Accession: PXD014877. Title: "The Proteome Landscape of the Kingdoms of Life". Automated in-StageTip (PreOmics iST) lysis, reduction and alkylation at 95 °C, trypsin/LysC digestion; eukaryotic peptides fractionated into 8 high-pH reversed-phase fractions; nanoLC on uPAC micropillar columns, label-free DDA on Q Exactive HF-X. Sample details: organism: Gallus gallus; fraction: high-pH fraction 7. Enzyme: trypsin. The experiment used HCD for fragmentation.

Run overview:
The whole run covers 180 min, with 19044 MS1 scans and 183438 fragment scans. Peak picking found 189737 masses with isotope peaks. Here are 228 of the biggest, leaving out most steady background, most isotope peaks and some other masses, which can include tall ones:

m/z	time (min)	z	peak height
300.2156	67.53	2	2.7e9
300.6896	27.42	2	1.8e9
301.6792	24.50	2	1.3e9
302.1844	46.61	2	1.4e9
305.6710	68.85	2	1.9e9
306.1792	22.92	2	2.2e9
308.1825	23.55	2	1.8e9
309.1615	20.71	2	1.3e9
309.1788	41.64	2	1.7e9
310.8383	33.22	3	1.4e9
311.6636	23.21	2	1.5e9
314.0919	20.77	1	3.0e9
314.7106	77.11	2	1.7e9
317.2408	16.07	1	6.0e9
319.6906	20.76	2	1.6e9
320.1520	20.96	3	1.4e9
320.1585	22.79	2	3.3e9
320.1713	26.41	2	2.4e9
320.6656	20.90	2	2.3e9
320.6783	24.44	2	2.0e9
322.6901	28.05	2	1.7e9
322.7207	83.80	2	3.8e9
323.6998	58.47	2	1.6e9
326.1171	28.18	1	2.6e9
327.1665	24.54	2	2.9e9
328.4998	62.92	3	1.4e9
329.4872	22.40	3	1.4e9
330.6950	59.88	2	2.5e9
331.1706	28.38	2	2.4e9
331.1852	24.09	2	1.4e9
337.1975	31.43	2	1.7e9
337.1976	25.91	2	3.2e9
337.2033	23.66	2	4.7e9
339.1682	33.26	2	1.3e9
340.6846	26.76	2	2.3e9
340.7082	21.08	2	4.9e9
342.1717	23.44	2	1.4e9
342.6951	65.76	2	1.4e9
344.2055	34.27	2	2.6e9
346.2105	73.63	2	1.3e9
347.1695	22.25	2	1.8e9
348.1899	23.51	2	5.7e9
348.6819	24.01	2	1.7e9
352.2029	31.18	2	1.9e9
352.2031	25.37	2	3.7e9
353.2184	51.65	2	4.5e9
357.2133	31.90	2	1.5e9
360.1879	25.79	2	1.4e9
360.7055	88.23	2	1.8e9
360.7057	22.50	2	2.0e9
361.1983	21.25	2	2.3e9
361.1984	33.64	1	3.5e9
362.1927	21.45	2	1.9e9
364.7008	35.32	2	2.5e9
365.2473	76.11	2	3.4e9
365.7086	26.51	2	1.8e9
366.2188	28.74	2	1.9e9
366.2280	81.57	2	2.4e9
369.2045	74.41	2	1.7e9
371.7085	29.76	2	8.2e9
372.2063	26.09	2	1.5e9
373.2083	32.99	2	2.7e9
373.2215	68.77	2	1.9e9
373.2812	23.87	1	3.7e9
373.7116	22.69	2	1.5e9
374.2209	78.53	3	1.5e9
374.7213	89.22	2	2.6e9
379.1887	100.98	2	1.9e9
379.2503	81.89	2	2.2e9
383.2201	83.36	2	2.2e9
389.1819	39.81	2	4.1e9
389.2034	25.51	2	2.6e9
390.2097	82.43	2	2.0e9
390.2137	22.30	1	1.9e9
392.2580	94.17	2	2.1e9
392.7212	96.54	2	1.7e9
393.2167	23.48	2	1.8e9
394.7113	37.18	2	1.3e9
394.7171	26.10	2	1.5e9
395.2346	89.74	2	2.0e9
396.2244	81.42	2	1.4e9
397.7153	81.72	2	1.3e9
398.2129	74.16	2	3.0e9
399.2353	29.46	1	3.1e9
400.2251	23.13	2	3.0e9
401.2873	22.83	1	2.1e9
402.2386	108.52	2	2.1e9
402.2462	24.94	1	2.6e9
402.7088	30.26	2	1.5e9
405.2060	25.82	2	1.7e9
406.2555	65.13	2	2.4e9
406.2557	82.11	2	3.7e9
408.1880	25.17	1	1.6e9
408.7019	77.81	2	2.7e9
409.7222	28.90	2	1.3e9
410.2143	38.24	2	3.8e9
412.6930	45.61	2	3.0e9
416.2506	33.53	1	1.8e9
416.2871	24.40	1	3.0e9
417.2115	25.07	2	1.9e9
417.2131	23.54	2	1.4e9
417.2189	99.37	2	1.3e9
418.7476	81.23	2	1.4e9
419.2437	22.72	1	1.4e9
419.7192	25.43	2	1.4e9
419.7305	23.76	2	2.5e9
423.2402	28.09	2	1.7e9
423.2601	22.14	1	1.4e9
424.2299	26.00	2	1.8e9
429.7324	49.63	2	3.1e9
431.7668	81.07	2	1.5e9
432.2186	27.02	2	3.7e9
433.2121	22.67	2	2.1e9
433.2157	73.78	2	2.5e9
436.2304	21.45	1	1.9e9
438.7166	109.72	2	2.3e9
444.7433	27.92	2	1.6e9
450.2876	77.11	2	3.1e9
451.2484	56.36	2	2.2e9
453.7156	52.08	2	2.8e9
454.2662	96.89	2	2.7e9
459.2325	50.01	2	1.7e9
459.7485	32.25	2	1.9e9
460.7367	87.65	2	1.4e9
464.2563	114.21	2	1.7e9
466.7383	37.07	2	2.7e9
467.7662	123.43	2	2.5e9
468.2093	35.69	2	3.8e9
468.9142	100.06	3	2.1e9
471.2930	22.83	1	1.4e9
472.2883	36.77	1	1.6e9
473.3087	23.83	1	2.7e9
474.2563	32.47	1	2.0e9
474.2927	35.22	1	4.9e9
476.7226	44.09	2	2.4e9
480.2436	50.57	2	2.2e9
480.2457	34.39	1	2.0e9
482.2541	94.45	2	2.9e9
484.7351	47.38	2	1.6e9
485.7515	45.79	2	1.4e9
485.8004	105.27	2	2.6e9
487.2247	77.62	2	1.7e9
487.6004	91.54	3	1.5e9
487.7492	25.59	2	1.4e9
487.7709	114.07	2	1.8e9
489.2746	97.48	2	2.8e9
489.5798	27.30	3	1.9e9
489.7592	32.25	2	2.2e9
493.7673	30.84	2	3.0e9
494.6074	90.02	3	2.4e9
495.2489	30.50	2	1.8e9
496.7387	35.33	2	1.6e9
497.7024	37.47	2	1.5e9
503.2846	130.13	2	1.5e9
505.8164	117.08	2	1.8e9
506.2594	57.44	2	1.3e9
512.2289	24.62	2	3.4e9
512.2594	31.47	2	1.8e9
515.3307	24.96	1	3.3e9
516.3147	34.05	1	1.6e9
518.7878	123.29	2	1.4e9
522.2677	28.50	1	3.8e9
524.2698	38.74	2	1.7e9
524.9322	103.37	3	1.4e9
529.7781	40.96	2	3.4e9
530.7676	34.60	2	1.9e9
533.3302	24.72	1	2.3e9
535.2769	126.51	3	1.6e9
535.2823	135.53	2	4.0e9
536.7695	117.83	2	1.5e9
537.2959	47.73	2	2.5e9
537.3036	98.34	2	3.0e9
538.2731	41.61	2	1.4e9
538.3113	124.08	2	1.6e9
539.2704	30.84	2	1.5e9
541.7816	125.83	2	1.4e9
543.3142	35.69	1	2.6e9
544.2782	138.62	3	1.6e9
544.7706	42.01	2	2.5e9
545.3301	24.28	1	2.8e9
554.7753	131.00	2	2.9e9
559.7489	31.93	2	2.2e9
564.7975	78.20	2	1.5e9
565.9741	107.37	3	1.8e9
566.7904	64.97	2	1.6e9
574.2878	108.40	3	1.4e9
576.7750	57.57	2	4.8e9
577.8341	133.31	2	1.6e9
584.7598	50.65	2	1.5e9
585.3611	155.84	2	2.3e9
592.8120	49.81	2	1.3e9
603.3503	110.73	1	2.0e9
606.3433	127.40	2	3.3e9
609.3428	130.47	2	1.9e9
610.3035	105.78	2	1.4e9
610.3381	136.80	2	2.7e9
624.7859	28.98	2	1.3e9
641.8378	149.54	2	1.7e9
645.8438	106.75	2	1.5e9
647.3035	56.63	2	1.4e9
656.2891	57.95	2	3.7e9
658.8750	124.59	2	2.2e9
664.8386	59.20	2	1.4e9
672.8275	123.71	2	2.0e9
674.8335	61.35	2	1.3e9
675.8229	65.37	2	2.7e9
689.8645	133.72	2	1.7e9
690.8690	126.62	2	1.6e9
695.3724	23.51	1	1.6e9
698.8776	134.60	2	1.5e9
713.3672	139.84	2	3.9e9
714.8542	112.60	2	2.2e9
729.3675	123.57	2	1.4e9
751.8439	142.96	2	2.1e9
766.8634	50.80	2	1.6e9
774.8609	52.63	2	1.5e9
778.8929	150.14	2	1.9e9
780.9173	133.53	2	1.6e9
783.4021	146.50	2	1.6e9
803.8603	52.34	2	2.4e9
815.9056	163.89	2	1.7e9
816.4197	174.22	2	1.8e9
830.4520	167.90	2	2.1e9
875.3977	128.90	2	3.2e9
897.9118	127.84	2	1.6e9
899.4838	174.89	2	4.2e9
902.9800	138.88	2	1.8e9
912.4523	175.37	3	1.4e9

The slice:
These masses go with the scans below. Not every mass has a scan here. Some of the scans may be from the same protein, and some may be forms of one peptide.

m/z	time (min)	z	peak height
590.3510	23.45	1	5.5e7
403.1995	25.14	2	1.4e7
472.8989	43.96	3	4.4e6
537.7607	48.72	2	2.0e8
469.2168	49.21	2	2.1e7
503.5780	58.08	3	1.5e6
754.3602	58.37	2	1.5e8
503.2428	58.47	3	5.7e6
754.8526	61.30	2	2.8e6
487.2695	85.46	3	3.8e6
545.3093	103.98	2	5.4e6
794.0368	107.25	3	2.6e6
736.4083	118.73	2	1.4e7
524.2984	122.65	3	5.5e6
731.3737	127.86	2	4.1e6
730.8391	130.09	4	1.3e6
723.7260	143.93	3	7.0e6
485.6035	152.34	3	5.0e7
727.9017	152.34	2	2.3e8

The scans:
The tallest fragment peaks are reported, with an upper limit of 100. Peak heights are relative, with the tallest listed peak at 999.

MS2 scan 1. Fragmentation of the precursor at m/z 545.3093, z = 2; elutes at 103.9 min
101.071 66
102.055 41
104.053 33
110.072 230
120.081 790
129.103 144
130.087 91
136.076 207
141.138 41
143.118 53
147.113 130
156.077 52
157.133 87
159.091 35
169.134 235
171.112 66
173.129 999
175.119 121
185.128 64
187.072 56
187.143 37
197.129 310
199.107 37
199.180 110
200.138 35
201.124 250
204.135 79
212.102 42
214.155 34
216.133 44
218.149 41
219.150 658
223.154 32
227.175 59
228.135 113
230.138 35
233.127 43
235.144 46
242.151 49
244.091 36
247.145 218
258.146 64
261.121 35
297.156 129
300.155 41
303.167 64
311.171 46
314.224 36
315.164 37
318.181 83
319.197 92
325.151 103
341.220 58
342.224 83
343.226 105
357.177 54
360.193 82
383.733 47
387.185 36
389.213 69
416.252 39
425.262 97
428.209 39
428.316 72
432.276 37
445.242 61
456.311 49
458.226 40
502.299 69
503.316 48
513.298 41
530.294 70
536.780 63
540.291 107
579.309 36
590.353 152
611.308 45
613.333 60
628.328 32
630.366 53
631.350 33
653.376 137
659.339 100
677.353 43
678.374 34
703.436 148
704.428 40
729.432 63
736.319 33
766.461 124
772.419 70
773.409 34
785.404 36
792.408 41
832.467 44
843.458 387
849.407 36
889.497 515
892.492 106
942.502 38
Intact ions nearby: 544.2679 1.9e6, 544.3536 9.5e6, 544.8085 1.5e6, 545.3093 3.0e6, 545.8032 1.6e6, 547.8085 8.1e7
Interpretation: SLGEISALTAK
Posterior probability: 0.99
Explained peaks: 102.055 (imm(E)); 129.103 (y1-H2O); 130.087 (y1-NH3); 147.113 (y1); 173.129 (a2); 200.138 (y2-H2O); 201.124 (b2); 218.149 (y2); 258.146 (b3); 300.155 (LGE internal); 319.197 (y3); 387.185 (b4); 432.276 (y4); 503.316 (y5); 590.353 (y6); 703.436 (y7); 832.467 (y8); 889.497 (y9)

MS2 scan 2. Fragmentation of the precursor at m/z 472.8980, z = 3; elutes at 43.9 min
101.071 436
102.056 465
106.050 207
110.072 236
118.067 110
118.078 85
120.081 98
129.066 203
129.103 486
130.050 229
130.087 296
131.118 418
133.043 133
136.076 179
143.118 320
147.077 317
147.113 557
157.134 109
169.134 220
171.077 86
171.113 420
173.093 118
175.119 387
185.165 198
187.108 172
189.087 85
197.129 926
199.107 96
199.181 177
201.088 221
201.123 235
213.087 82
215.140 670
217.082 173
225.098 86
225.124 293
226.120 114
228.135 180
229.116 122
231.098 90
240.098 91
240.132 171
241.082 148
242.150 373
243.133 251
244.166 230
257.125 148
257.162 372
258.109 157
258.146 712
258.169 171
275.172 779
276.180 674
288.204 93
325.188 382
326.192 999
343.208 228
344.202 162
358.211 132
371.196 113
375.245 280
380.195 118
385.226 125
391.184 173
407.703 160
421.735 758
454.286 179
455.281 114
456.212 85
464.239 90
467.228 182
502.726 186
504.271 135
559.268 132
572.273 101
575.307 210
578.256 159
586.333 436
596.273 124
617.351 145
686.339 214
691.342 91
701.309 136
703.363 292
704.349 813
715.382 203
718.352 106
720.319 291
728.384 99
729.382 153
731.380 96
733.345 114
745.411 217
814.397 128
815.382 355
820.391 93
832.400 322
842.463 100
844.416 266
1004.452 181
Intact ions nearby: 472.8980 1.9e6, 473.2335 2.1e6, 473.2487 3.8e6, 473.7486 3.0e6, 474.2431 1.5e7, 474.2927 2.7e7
Interpretation: VAELC(cam)EEPK(cam)ER
Posterior probability: 0.35
Explained peaks: 102.056 (imm(E)); 133.043 (imm(C(cam))); 143.118 (a2); 171.113 (b2); 175.119 (y1); 467.228 (precursor-NH3+++); 502.726 (y7++); 559.268 (y8++); 586.333 (y4); 715.382 (y5); 844.416 (y6); 1004.452 (y7)

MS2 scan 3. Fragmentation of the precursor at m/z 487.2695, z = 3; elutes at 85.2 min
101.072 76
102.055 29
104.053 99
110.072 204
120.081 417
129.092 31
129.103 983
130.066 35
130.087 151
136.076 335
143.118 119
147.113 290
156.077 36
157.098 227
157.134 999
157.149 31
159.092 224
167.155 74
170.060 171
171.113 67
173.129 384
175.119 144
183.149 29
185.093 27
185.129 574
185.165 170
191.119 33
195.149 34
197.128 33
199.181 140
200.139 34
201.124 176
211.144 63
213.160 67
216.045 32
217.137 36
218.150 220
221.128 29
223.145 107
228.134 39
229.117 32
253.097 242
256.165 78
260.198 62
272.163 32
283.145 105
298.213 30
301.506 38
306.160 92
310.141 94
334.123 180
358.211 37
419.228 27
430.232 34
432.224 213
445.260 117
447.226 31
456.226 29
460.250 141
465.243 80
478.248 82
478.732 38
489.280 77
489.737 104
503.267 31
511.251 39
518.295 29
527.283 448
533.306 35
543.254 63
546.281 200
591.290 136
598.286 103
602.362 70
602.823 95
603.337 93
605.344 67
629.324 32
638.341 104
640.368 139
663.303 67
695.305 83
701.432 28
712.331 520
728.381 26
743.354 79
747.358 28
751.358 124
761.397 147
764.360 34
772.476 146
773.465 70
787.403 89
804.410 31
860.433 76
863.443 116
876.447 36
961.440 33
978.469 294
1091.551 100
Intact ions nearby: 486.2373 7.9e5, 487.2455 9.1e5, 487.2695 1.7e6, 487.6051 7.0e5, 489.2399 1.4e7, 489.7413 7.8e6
Interpretation: ALALIDSK(cam)MNQAK
Posterior probability: 0.75
Explained peaks: 101.072 (imm(Q)); 104.053 (imm(M)); 129.103 (y1-H2O); 130.087 (y1-NH3); 147.113 (y1); 157.134 (a2); 185.129 (b2); 200.139 (y2-H2O); 201.124 (y2-NH3); 218.150 (y2); 256.165 (b3); 298.213 (LAL internal); 432.224 (y7++); 460.250 (y4); 489.737 (y8++); 546.281 (y9++); 591.290 (y5); 602.823 (y10++); 638.341 (y11++); 863.443 (y7); 961.440 (y8-NH3); 978.469 (y8); 1091.551 (y9)

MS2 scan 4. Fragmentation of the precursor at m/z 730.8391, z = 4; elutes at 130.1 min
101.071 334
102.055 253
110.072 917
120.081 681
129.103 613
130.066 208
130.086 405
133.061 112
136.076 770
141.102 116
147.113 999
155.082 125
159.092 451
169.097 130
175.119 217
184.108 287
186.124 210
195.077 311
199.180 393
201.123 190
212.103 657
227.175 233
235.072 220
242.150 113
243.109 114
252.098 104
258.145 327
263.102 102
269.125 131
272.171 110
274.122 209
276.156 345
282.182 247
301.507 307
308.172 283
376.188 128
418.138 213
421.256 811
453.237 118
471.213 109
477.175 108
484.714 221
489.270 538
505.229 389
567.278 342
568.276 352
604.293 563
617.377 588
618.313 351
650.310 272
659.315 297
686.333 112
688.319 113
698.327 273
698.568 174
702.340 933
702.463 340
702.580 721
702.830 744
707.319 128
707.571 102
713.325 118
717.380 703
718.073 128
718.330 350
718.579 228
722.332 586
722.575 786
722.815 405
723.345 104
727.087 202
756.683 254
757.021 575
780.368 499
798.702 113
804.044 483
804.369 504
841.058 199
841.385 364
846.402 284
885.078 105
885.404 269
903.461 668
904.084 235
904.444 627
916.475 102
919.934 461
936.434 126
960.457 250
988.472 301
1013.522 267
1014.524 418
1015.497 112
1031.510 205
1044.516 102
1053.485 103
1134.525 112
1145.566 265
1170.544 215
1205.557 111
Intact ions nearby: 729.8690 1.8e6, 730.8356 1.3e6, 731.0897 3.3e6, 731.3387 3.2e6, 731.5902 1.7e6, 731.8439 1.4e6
Interpretation: NPGNQAAYEHFETMK(cam)NQWIDNVEK
Posterior probability: 0.60
Competing matches: NPGNQAAYEHFE(cam)TMKNQWIDNVEK, probability 0.05
The doubt is over which residue is modified.
Explained peaks, taking the likeliest candidate: 101.071 (imm(Q)); 102.055 (imm(E)); 110.072 (imm(H)); 120.081 (imm(F)); 129.103 (y1-H2O); 130.066 (y2-NH3++); 130.086 (y1-NH3); 136.076 (imm(Y)); 147.113 (y1); 155.082 (PG internal); 159.092 (imm(W)); 184.108 (a2); 195.077 (b2-NH3); 212.103 (b2); 243.109 (NQ internal); 252.098 (b3-NH3); 258.145 (y2-H2O); 269.125 (b3); 276.156 (y2); 489.270 (y4); 604.293 (y5); 659.315 (y15+++); 702.340 (y16+++); 717.380 (y6); 756.683 (y17+++); 757.021 (y17+++ 13C); 780.368 (y18+++); 804.044 (y19+++); 846.402 (y13++); 903.461 (y7); 919.934 (y14++); 988.472 (y15++); 1013.522 (y8-H2O); 1031.510 (y8); 1134.525 (y17++); 1145.566 (y9); 1205.557 (y19++)

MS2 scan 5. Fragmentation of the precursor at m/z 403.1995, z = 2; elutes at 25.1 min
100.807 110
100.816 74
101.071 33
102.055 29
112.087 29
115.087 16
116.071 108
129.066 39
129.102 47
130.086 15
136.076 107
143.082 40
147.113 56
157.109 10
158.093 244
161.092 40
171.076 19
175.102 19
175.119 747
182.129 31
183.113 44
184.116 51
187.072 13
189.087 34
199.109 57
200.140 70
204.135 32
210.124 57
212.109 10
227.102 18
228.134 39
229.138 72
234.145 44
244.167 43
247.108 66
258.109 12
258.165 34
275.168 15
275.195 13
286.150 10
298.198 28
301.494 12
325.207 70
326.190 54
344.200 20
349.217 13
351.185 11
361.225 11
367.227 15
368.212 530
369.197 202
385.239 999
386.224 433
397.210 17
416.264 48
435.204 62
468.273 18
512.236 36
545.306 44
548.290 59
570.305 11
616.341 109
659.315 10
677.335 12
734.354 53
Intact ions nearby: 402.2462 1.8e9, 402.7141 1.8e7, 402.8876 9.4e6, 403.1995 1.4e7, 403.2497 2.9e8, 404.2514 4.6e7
Interpretation: AGELC(cam)AGK
Posterior probability: 0.90
Explained peaks: 101.071 (a2); 102.055 (imm(E)); 129.066 (b2); 129.102 (y1-H2O); 130.086 (y1-NH3); 147.113 (y1); 204.135 (y2); 258.109 (b3); 275.168 (y3); 435.204 (y4); 548.290 (y5); 659.315 (y6-H2O); 677.335 (y6); 734.354 (y7)

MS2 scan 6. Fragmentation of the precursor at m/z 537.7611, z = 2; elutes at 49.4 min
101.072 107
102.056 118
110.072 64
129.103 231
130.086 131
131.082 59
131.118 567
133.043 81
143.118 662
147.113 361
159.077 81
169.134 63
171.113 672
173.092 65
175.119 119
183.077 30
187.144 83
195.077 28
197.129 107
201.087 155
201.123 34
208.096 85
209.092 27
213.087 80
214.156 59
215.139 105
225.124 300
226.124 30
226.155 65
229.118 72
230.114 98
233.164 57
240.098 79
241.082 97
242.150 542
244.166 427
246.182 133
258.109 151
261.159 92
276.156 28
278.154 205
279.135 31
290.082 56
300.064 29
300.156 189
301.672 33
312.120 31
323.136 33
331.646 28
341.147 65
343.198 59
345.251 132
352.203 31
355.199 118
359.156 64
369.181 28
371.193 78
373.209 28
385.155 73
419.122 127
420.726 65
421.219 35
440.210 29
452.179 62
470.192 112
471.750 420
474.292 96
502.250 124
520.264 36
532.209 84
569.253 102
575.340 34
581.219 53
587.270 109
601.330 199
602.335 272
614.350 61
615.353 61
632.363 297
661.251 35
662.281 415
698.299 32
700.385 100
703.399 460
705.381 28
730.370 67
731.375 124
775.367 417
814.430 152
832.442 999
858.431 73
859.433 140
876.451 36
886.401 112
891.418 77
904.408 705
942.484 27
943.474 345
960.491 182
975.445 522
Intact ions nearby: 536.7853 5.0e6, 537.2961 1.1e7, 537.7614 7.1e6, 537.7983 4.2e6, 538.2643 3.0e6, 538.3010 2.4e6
Interpretation: VAELC(cam)EEPK
Posterior probability: 0.99
Explained peaks: 102.056 (imm(E)); 129.103 (y1-H2O); 130.086 (y1-NH3); 133.043 (imm(C(cam))); 143.118 (a2); 147.113 (y1); 171.113 (b2); 226.155 (y2-H2O); 244.166 (y2); 300.156 (b3); 323.136 (y5-NH3++); 331.646 (y5++); 355.199 (y3-H2O); 373.209 (y3); 419.122 (C(cam)EE internal); 502.250 (y4); 532.209 (ELC(cam)E internal); 662.281 (y5); 775.367 (y6); 886.401 (y7-H2O); 904.408 (y7); 975.445 (y8)

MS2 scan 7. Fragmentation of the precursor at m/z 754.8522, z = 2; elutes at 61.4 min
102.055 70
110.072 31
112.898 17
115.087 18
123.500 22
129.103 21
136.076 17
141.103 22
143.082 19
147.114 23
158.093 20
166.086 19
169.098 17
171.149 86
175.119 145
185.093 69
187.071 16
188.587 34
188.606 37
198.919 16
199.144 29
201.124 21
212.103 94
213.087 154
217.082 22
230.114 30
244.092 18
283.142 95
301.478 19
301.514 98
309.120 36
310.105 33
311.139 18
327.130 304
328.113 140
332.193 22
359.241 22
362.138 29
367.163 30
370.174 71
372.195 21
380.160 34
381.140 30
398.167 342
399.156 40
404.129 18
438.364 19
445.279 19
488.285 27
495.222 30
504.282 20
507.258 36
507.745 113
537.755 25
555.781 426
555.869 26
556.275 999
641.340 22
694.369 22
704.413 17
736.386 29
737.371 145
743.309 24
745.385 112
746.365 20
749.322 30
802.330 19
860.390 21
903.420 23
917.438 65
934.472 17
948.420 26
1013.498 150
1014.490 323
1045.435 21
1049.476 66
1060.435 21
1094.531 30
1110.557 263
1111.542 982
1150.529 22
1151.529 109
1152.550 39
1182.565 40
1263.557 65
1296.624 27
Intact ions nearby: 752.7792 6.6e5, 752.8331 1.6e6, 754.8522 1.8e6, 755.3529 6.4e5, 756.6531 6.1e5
Interpretation: DPNAPPGDAGEQ(deam)AIR
Posterior probability: 0.99
Explained peaks: 102.055 (imm(E)); 141.103 (AP-CO internal); 158.093 (y1-NH3); 169.098 (AP internal); 175.119 (y1); 185.093 (a2); 187.071 (DA internal); 212.103 (PN internal); 213.087 (b2); 244.092 (GDA internal); 283.142 (PNA internal); 309.120 (b3-H2O); 310.105 (b3-NH3); 327.130 (b3); 359.241 (y3); 367.163 (PPGD internal); 370.174 (a4); 380.160 (b4-H2O); 381.140 (b4-NH3); 398.167 (b4); 488.285 (y4); 495.222 (b5); 507.745 (y10++); 556.275 (y11++); 745.385 (y7); 917.438 (y9); 1014.490 (y10); 1111.542 (y11); 1296.624 (y13)

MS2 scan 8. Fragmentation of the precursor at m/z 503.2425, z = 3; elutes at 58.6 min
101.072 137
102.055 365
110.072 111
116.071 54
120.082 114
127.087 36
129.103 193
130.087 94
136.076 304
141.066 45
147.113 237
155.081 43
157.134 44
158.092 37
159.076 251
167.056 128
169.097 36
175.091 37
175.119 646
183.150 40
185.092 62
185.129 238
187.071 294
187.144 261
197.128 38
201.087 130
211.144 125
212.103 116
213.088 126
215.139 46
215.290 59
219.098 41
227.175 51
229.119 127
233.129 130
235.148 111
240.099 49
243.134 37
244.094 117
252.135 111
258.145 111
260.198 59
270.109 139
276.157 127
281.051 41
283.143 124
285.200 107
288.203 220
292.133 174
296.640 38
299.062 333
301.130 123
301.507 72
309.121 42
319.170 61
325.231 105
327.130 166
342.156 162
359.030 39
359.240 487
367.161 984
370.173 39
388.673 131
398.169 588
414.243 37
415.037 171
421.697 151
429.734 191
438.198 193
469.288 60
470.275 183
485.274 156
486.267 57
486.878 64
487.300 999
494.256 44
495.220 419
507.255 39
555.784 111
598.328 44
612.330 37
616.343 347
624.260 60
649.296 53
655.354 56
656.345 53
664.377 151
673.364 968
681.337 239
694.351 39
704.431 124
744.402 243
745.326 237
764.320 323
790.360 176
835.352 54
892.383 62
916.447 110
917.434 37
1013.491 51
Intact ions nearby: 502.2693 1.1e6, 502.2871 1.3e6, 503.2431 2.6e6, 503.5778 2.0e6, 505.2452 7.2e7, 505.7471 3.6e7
Relative to scan 7, the neutral mass is about 0.98 Da lighter. The peaks in common include scan 7's b2, b3, b4, b5, y1 and y3. Moved by the same mass, divided by the ion's charge: that scan's y4 to 487.300, y7 to 744.402, y9 to 916.447, y10++ to 507.255, y11++ to 555.784.
Interpretation: DPNAPPGDAGEQAIR
Posterior probability: 0.99
Explained peaks: 101.072 (imm(Q)); 102.055 (imm(E)); 127.087 (PG-CO internal); 155.081 (PG internal); 157.134 (AI-CO internal); 158.092 (y1-NH3); 159.076 (DA-CO internal); 169.097 (AP internal); 175.119 (y1); 185.092 (a2); 185.129 (AI internal); 187.071 (DA internal); 212.103 (PN internal); 213.088 (b2); 244.094 (GDA internal); 252.135 (PPG internal); 270.109 (PGD internal); 283.143 (PNA internal); 288.203 (y2); 309.121 (b3-H2O); 327.130 (b3); 359.240 (y3); 367.161 (PPGD internal); 370.173 (a4); 398.169 (b4); 438.198 (PPGDA internal); 469.288 (y4-H2O); 470.275 (y4-NH3); 487.300 (y4); 495.220 (b5); 507.255 (y10++); 555.784 (y11++); 598.328 (y5-H2O); 616.343 (y5); 649.296 (b7); 655.354 (y6-H2O); 656.345 (y6-NH3); 673.364 (y6); 744.402 (y7); 764.320 (b8); 835.352 (b9); 892.383 (b10); 916.447 (y9)

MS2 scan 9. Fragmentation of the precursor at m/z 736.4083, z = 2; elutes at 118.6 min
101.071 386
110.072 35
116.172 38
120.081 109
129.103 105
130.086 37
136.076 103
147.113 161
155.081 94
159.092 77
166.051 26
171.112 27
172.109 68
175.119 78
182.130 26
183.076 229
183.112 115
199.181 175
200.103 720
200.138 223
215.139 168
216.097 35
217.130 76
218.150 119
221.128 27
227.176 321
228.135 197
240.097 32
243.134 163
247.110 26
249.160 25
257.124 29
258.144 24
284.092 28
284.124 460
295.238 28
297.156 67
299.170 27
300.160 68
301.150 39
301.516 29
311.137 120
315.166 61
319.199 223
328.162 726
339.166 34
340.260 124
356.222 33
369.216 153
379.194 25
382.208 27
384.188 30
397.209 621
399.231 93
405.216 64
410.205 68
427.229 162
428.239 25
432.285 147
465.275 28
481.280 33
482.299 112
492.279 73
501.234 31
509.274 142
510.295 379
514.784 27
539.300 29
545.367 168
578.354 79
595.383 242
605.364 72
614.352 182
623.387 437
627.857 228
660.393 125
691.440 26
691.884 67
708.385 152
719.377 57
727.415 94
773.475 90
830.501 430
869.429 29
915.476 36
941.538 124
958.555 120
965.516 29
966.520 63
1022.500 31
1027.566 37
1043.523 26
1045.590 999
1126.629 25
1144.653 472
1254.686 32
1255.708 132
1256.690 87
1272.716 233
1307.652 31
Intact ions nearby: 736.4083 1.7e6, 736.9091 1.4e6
Interpretation: AQQVSQGLDLLTAK
Posterior probability: 0.99
Explained peaks: 101.071 (imm(Q)); 129.103 (y1-H2O); 130.086 (y1-NH3); 147.113 (y1); 171.112 (GL internal); 172.109 (a2); 183.076 (b2-NH3); 199.181 (LL-CO internal); 200.103 (b2); 200.138 (y2-H2O); 215.139 (LT internal); 216.097 (SQ internal); 218.150 (y2); 227.176 (LL internal); 228.135 (QV internal); 257.124 (QQ internal); 297.156 (QVS-H2O internal); 299.170 (QGL internal); 311.137 (b3-NH3); 315.166 (QVS internal); 319.199 (y3); 328.162 (b3); 410.205 (b4-NH3); 427.229 (b4); 432.285 (y4); 514.784 (y10-NH3++); 545.367 (y5); 627.857 (y12-H2O++); 660.393 (y6); 691.884 (y13-H2O++); 727.415 (precursor-H2O++); 773.475 (y7); 830.501 (y8); 941.538 (y9-NH3); 958.555 (y9); 1027.566 (y10-H2O); 1045.590 (y10); 1144.653 (y11); 1254.686 (b12); 1255.708 (y12-NH3); 1272.716 (y12)

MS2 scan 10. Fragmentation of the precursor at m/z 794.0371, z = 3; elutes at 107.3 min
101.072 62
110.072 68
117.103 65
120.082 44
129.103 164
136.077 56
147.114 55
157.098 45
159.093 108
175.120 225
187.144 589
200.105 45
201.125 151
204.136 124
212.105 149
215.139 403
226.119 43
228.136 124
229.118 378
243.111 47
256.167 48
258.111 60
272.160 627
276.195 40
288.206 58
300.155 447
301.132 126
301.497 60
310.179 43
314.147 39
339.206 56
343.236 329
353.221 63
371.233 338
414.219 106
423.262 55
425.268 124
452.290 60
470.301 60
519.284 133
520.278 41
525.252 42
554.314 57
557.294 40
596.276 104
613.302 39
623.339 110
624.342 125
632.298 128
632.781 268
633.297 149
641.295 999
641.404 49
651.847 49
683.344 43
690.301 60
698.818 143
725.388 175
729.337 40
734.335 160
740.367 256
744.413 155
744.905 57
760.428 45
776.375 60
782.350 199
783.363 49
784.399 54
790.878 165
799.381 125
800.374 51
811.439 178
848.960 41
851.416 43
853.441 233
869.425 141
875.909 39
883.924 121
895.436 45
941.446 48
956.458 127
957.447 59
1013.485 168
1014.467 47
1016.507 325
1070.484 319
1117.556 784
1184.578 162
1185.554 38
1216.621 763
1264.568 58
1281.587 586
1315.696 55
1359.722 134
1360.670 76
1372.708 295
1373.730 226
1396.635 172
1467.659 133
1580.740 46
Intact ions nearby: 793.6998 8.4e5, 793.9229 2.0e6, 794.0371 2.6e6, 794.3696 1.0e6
Interpretation: IDAAQNWLADPNGGSEGEEHIR picked at isotope +1
Posterior probability: 0.99
Explained peaks: 101.072 (imm(Q)); 110.072 (imm(H)); 159.093 (imm(W)); 175.120 (y1); 200.105 (AQ internal); 201.125 (a2); 212.105 (PN internal); 229.118 (b2); 243.111 (QN internal); 258.111 (DAA internal); 272.160 (a3); 288.206 (y2); 300.155 (b3); 301.132 (NW internal); 314.147 (AQN internal); 414.219 (NWL internal); 425.268 (y3); 554.314 (y4); 596.276 (b6-NH3); 613.302 (b6); 632.298 (y12-H2O++); 632.781 (y12-NH3++); 641.295 (y12++); 683.344 (y5); 690.301 (y13-NH3++); 698.818 (y13++); 734.335 (y14++); 740.367 (y6); 782.350 (b7-NH3); 790.878 (y15++); 799.381 (b7); 851.416 (y7-H2O); 869.425 (y7); 883.924 (y16++); 895.436 (b8-NH3); 956.458 (y8); 1013.485 (y9); 1070.484 (y10); 1264.568 (y12-NH3); 1281.587 (y12); 1396.635 (y13); 1467.659 (y14); 1580.740 (y15)

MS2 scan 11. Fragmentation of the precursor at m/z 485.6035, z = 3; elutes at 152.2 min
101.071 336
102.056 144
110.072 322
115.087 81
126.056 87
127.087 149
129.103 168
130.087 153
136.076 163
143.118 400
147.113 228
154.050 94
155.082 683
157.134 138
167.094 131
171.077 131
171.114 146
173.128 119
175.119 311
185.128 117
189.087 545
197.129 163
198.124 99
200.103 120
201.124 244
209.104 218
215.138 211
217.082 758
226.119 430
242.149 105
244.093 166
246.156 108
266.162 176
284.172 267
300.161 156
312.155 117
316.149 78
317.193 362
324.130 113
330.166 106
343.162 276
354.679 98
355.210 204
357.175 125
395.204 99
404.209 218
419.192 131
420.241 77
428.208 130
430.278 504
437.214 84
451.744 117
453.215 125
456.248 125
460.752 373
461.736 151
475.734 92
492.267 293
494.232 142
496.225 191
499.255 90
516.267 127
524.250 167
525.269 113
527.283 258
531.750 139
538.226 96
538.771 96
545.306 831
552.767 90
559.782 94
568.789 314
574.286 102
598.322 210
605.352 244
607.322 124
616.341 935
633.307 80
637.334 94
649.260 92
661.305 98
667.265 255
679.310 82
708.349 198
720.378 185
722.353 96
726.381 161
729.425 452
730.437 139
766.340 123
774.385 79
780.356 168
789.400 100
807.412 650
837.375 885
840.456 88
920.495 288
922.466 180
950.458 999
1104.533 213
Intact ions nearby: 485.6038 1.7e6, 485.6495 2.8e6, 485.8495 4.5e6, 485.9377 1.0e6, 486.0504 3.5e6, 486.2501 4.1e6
Interpretation: VDQLAAQLADLAAR
Posterior probability: 0.99
Explained peaks: 101.071 (imm(Q)); 175.119 (y1); 246.156 (y2); 317.193 (y3); 343.162 (b3); 357.175 (DQL internal); 420.241 (y8-H2O++); 430.278 (y4); 456.248 (b4); 527.283 (b5); 545.306 (y5); 598.322 (b6); 616.341 (y6); 726.381 (b7); 729.425 (y7); 840.456 (y8-NH3)

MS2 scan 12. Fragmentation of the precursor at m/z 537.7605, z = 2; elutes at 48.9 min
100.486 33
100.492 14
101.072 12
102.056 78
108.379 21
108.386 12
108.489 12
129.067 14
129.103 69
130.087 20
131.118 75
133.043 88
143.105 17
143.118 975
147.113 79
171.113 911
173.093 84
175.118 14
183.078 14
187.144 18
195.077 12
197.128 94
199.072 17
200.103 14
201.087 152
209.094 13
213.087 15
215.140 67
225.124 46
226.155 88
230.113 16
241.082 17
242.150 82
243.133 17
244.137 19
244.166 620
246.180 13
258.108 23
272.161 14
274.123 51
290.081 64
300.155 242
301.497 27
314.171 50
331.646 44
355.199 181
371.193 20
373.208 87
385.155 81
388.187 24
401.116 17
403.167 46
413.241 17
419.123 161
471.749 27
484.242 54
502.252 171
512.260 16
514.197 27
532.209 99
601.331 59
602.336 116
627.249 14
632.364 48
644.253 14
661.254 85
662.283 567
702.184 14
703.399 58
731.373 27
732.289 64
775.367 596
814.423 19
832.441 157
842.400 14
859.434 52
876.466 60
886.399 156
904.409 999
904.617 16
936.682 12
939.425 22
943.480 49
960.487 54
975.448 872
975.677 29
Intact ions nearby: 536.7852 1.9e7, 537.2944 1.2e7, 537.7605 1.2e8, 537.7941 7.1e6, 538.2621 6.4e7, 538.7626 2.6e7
Same precursor as scan 6. Recurring here: scan 6's y2, y3, y4, y5, y5++, y6, y7 and y8.
Interpretation: VAELC(cam)EEPK
Posterior probability: 0.99
Explained peaks: 102.056 (imm(E)); 129.103 (y1-H2O); 130.087 (y1-NH3); 133.043 (imm(C(cam))); 143.118 (a2); 147.113 (y1); 171.113 (b2); 173.093 (AE-CO internal); 183.078 (AE-H2O internal); 201.087 (AE internal); 215.140 (EL-CO internal); 225.124 (EL-H2O internal); 226.155 (y2-H2O); 243.133 (EL internal); 244.166 (y2); 272.161 (a3); 274.123 (LC(cam) internal); 290.081 (C(cam)E internal); 300.155 (b3); 314.171 (AEL internal); 331.646 (y5++); 355.199 (y3-H2O); 373.208 (y3); 385.155 (ELC(cam)-H2O internal); 388.187 (y6++); 401.116 (C(cam)EE-H2O internal); 403.167 (ELC(cam) internal); 413.241 (b4); 419.123 (C(cam)EE internal); 484.242 (y4-H2O); 502.252 (y4); 532.209 (ELC(cam)E internal); 662.283 (y5); 775.367 (y6); 886.399 (y7-H2O); 904.409 (y7); 975.448 (y8)

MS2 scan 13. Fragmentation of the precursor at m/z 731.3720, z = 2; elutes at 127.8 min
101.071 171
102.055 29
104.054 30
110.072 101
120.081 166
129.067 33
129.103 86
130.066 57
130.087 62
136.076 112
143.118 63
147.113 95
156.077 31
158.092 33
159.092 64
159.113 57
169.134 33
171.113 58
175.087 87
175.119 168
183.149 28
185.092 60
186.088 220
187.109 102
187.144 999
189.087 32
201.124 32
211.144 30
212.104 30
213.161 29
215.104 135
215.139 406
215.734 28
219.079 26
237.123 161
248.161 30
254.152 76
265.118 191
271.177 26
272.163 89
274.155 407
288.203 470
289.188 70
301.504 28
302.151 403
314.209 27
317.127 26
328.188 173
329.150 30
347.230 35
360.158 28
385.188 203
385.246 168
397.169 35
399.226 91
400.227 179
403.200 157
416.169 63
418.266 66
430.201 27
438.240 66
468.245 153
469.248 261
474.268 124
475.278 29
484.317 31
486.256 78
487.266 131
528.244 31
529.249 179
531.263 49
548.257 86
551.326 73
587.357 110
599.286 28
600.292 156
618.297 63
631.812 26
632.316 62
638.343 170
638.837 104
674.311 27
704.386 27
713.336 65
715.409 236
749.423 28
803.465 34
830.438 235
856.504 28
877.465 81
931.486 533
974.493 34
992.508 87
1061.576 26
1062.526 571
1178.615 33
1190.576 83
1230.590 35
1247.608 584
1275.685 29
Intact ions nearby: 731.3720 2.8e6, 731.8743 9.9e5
Interpretation: TLGQMTDQLADLR
Posterior probability: 0.99
Explained peaks: 101.071 (imm(Q)); 104.054 (imm(M)); 143.118 (LG-CO internal); 158.092 (y1-NH3); 171.113 (LG internal); 175.119 (y1); 186.088 (GQ internal); 187.144 (a2); 215.139 (b2); 254.152 (b3-H2O); 271.177 (y2-NH3); 272.163 (b3); 288.203 (y2); 317.127 (GQM internal); 474.268 (y4); 531.263 (b5); 587.357 (y5); 715.409 (y6); 830.438 (y7); 931.486 (y8); 1062.526 (y9); 1190.576 (y10); 1230.590 (y11-NH3); 1247.608 (y11)

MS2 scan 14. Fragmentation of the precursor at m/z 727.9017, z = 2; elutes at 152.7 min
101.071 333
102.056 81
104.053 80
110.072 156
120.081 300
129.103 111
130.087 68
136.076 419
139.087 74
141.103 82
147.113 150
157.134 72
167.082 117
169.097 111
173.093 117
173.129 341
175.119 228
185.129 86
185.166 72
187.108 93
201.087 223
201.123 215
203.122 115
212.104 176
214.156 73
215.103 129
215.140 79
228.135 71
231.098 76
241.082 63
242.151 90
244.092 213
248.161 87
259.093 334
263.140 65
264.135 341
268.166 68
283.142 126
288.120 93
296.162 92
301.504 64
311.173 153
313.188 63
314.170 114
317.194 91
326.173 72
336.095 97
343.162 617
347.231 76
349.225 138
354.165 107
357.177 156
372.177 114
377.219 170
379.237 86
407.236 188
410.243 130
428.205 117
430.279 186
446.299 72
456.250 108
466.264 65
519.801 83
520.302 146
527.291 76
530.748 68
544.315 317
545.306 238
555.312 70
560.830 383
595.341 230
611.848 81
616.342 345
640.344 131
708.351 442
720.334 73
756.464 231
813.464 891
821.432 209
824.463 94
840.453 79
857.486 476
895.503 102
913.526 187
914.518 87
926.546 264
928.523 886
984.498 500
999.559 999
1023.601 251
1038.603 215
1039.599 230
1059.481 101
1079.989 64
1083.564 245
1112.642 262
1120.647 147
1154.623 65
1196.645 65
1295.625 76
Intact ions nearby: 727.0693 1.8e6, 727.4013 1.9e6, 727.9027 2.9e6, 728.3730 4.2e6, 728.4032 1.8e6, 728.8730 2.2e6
The same neutral mass as scan 11, at another charge and at about the same time. The peaks in common include that scan's b3, b4, y1, y3, y4, y5 and y6.
Interpretation: VDQLAAQLADLAAR
Posterior probability: 0.99
Explained peaks: 101.071 (imm(Q)); 175.119 (y1); 187.108 (a2); 215.103 (b2); 313.188 (QLA internal); 317.194 (y3); 343.162 (b3); 357.177 (DQL internal); 430.279 (y4); 456.250 (b4); 545.306 (y5); 611.848 (y12-H2O++); 616.342 (y6); 840.453 (y8-NH3); 857.486 (y8); 928.523 (y9); 999.559 (y10); 1112.642 (y11)
Likely also present: EALLGAVTVTADPNAPNVVVTK [z=3] - 147.113 (y1); 201.087 (b2); 248.161 (y2); 314.170 (b3); 347.231 (y3); 446.299 (y4); 555.312 (b6); 756.464 (y7); 1038.603 (y10)

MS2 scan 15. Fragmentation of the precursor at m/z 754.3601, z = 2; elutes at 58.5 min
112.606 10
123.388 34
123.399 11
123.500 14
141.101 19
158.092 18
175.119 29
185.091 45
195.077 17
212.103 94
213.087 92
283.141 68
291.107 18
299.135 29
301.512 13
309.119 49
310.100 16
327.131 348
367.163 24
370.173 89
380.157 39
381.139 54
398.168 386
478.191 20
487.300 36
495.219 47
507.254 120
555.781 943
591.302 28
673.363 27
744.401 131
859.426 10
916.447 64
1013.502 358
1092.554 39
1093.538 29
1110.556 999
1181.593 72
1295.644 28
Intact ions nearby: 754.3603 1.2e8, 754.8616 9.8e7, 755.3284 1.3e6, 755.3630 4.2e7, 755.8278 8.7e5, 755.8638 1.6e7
The same neutral mass as scan 8, at another charge and at about the same time. The peaks in common include scan 8's b5, y1, y4, y6, y7, y9, y10++ and y11++.
Interpretation: DPNAPPGDAGEQAIR
Posterior probability: 0.99
Explained peaks: 158.092 (y1-NH3); 175.119 (y1); 185.091 (a2); 195.077 (b2-H2O); 212.103 (PN internal); 213.087 (b2); 283.141 (PNA internal); 299.135 (a3); 309.119 (b3-H2O); 310.100 (b3-NH3); 327.131 (b3); 367.163 (PPGD internal); 370.173 (a4); 380.157 (b4-H2O); 381.139 (b4-NH3); 398.168 (b4); 478.191 (b5-NH3); 487.300 (y4); 495.219 (b5); 507.254 (y10++); 555.781 (y11++); 591.302 (y12++); 673.363 (y6); 744.401 (y7); 859.426 (y8); 916.447 (y9); 1013.502 (y10); 1092.554 (y11-H2O); 1093.538 (y11-NH3); 1110.556 (y11); 1181.593 (y12); 1295.644 (y13)

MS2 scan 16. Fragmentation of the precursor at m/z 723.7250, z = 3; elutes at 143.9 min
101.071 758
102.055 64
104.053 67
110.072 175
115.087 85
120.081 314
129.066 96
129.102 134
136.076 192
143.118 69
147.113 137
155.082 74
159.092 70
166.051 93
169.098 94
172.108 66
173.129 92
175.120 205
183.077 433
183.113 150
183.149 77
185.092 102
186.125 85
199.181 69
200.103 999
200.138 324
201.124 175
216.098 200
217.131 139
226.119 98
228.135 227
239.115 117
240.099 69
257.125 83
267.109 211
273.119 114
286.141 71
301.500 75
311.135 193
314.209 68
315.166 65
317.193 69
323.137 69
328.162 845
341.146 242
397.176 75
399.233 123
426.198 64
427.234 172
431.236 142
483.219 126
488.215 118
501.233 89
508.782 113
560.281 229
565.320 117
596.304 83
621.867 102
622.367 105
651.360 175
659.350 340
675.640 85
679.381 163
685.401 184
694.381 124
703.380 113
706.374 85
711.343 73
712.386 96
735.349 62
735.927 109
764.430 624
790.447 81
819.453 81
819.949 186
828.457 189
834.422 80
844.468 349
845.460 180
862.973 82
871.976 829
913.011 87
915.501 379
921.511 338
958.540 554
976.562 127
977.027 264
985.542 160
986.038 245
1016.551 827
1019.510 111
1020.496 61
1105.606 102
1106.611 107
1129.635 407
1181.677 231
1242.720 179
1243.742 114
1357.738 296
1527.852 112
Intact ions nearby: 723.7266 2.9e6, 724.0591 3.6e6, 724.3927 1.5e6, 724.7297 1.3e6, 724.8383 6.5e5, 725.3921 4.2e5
Relative to scan 9, the neutral mass is about 697.35 Da heavier. Recurring here: scan 9's b2, b3 and b4. Moved by the same mass: that scan's y1 to 844.468 (y7 here), y2 to 915.501 (y8 here), y3 to 1016.551 (y9 here), y4 to 1129.635 (y10 here), y5 to 1242.720 (y11 here).
Interpretation: AQQVSQGLDLLTAK(cam)VENAAR
Posterior probability: 0.90
Explained peaks: 101.071 (imm(Q)); 102.055 (imm(E)); 172.108 (a2); 175.120 (y1); 183.077 (b2-NH3); 200.103 (b2); 200.138 (QV-CO internal); 216.098 (SQ internal); 228.135 (QV internal); 257.125 (QQ internal); 273.119 (SQG internal); 286.141 (GLD internal); 311.135 (b3-NH3); 315.166 (QVS internal); 317.193 (y3); 328.162 (b3); 427.234 (b4); 431.236 (y4); 508.782 (y9++); 560.281 (y5); 565.320 (y10++); 621.867 (y11++); 622.367 (y11++ 13C); 659.350 (y6); 679.381 (y12++); 735.927 (y13++); 764.430 (y14++); 819.453 (y15-H2O++); 819.949 (y15-NH3++); 828.457 (y15++); 844.468 (y7); 862.973 (y16-H2O++); 871.976 (y16++); 915.501 (y8); 921.511 (y17++); 977.027 (y18-NH3++); 985.542 (y18++); 986.038 (y18++ 13C); 1016.551 (y9); 1129.635 (y10); 1242.720 (y11); 1357.738 (y12); 1527.852 (y14)

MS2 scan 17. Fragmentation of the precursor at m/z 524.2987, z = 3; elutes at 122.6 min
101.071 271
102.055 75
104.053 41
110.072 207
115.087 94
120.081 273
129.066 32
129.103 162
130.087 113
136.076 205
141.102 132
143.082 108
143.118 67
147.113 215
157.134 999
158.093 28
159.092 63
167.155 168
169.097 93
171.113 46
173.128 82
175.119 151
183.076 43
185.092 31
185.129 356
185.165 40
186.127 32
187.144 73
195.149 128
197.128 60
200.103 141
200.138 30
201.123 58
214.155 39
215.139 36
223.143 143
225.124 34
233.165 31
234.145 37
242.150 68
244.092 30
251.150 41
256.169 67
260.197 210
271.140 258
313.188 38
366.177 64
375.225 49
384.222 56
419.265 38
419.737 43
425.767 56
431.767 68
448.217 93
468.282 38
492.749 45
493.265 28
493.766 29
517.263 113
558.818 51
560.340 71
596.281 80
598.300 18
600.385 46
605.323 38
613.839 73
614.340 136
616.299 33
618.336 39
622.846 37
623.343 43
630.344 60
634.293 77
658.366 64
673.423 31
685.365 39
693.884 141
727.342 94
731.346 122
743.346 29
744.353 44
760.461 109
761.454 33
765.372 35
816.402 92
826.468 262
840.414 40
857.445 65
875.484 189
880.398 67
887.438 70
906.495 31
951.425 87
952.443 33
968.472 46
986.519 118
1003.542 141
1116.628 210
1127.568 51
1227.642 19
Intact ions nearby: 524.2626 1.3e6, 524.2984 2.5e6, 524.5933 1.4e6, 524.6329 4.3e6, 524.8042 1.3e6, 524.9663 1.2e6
Interpretation: AIAAQLQDSLK(cam)DLK
Posterior probability: 0.90
Explained peaks: 101.071 (imm(Q)); 129.103 (y1-H2O); 130.087 (y1-NH3); 147.113 (y1); 157.134 (a2); 185.129 (b2); 256.169 (b3); 260.197 (y2); 271.140 (AAQ internal); 313.188 (AQL internal); 375.225 (y3); 384.222 (IAAQ internal); 493.265 (y8-H2O++); 493.766 (y8-NH3++); 558.818 (y9++); 560.340 (y4); 613.839 (y10-H2O++); 622.846 (y10++); 623.343 (y10++ 13C); 658.366 (y11++); 673.423 (y5); 685.365 (y12-NH3++); 693.884 (y12++); 760.461 (y6); 875.484 (y7); 986.519 (y8-NH3); 1003.542 (y8); 1116.628 (y9)

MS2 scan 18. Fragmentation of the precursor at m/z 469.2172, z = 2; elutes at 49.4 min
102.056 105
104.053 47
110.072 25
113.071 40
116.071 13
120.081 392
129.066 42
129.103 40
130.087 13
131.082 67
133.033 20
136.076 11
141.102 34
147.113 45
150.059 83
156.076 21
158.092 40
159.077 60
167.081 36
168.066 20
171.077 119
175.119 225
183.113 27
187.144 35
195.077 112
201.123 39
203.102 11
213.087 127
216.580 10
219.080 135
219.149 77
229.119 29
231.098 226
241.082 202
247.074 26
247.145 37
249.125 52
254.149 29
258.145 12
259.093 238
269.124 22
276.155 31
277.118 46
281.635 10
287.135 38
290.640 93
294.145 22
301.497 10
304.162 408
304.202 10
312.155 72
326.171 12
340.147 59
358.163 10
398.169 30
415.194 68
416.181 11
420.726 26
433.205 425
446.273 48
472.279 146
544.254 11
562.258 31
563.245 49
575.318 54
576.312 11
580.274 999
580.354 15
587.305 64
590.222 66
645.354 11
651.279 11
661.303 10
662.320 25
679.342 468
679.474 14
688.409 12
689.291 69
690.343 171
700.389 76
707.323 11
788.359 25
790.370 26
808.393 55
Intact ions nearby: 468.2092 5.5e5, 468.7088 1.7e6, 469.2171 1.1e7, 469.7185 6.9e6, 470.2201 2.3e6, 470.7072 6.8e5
Interpretation: EEVFEER
Posterior probability: 0.95
Explained peaks: 102.056 (a1); 120.081 (imm(F)); 158.092 (y1-NH3); 175.119 (y1); 201.123 (EV-CO internal); 219.149 (VF-CO internal); 229.119 (EV internal); 231.098 (a2); 241.082 (b2-H2O); 247.145 (VF internal); 249.125 (FE-CO internal); 259.093 (b2); 277.118 (FE internal); 281.635 (y4-H2O++); 287.135 (y2-NH3); 290.640 (y4++); 304.162 (y2); 340.147 (b3-H2O); 358.163 (b3); 415.194 (y3-H2O); 416.181 (y3-NH3); 433.205 (y3); 562.258 (y4-H2O); 563.245 (y4-NH3); 580.274 (y4); 662.320 (y5-NH3); 679.342 (y5); 790.370 (y6-H2O)

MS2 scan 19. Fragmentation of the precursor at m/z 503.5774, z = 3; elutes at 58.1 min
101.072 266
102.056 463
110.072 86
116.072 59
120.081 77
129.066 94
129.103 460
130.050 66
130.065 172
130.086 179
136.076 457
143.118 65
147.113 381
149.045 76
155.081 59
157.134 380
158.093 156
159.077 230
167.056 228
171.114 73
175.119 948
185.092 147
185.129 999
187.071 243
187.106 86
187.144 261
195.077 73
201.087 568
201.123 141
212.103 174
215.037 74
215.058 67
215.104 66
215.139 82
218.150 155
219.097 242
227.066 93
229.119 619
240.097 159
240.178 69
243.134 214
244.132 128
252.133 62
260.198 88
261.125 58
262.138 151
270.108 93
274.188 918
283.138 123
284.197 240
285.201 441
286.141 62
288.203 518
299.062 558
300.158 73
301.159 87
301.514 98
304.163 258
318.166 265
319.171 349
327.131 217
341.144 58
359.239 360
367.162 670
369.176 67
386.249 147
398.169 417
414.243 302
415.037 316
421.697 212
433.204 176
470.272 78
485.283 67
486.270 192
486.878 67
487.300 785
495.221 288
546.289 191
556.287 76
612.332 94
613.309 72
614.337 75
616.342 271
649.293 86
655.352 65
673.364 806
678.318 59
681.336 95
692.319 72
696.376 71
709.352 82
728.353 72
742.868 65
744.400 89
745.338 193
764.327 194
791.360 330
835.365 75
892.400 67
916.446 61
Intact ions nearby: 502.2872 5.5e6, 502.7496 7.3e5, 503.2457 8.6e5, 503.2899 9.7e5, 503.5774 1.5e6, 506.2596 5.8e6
Interpretation: DPNAPPGDAGEQAIR picked at isotope +1
Posterior probability: 0.99
Explained peaks: 101.072 (imm(Q)); 102.056 (imm(E)); 158.093 (y1-NH3); 175.119 (y1); 185.092 (a2); 195.077 (b2-H2O); 252.133 (PPG internal); 270.108 (PGD internal); 283.138 (PNA internal); 288.203 (y2); 300.158 (y5-NH3++); 327.131 (b3); 341.144 (PGDA internal); 359.239 (y3); 367.162 (PPGD internal); 398.169 (b4); 421.697 (y8-NH3++); 470.272 (y4-NH3); 487.300 (y4); 495.221 (b5); 616.342 (y5); 649.293 (b7); 655.352 (y6-H2O); 673.364 (y6); 744.400 (y7); 764.327 (b8); 835.365 (b9); 916.446 (y9)

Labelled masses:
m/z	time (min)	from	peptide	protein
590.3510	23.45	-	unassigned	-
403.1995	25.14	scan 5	AGELC(cam)AGK	VCL
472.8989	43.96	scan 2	VAELC(cam)EEPK(cam)ER (only a guess)	VCL, if the peptide is right
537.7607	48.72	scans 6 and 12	VAELC(cam)EEPK	VCL
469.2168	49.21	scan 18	EEVFEER	VCL
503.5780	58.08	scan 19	DPNAPPGDAGEQAIR picked at isotope +1	VCL
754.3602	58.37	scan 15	DPNAPPGDAGEQAIR	VCL
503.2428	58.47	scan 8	DPNAPPGDAGEQAIR	VCL
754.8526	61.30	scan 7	DPNAPPGDAGEQ(deam)AIR	VCL
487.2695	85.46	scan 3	ALALIDSK(cam)MNQAK (uncertain)	VCL, if the peptide is right
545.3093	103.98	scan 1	SLGEISALTAK	VCL
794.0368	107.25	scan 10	IDAAQNWLADPNGGSEGEEHIR picked at isotope +1	VCL
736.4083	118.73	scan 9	AQQVSQGLDLLTAK	VCL
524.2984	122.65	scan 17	AIAAQLQDSLK(cam)DLK	VCL
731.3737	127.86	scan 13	TLGQMTDQLADLR	VCL
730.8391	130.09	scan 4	NPGNQAAYEHFETMK(cam)NQWIDNVEK (uncertain)	VCL, if the peptide is right
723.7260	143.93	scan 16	AQQVSQGLDLLTAK(cam)VENAAR	VCL
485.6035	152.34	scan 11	VDQLAAQLADLAAR	VCL
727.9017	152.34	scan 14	VDQLAAQLADLAAR	VCL

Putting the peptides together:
- Scans 1, 5, 6, 7, 8, 9, 10, 11, 12, 13, 14, 15, 16, 17, 18 and 19: 11 peptides of Vinculin (VCL, P12003). These scans cover residues 286-300, 309-316, 327-339, 353-372, 388-409, 418-426, 434-444, 548-561, 571-584 and 623-629 of its 1135 residues. Scans 2, 3 and 4 may belong here too.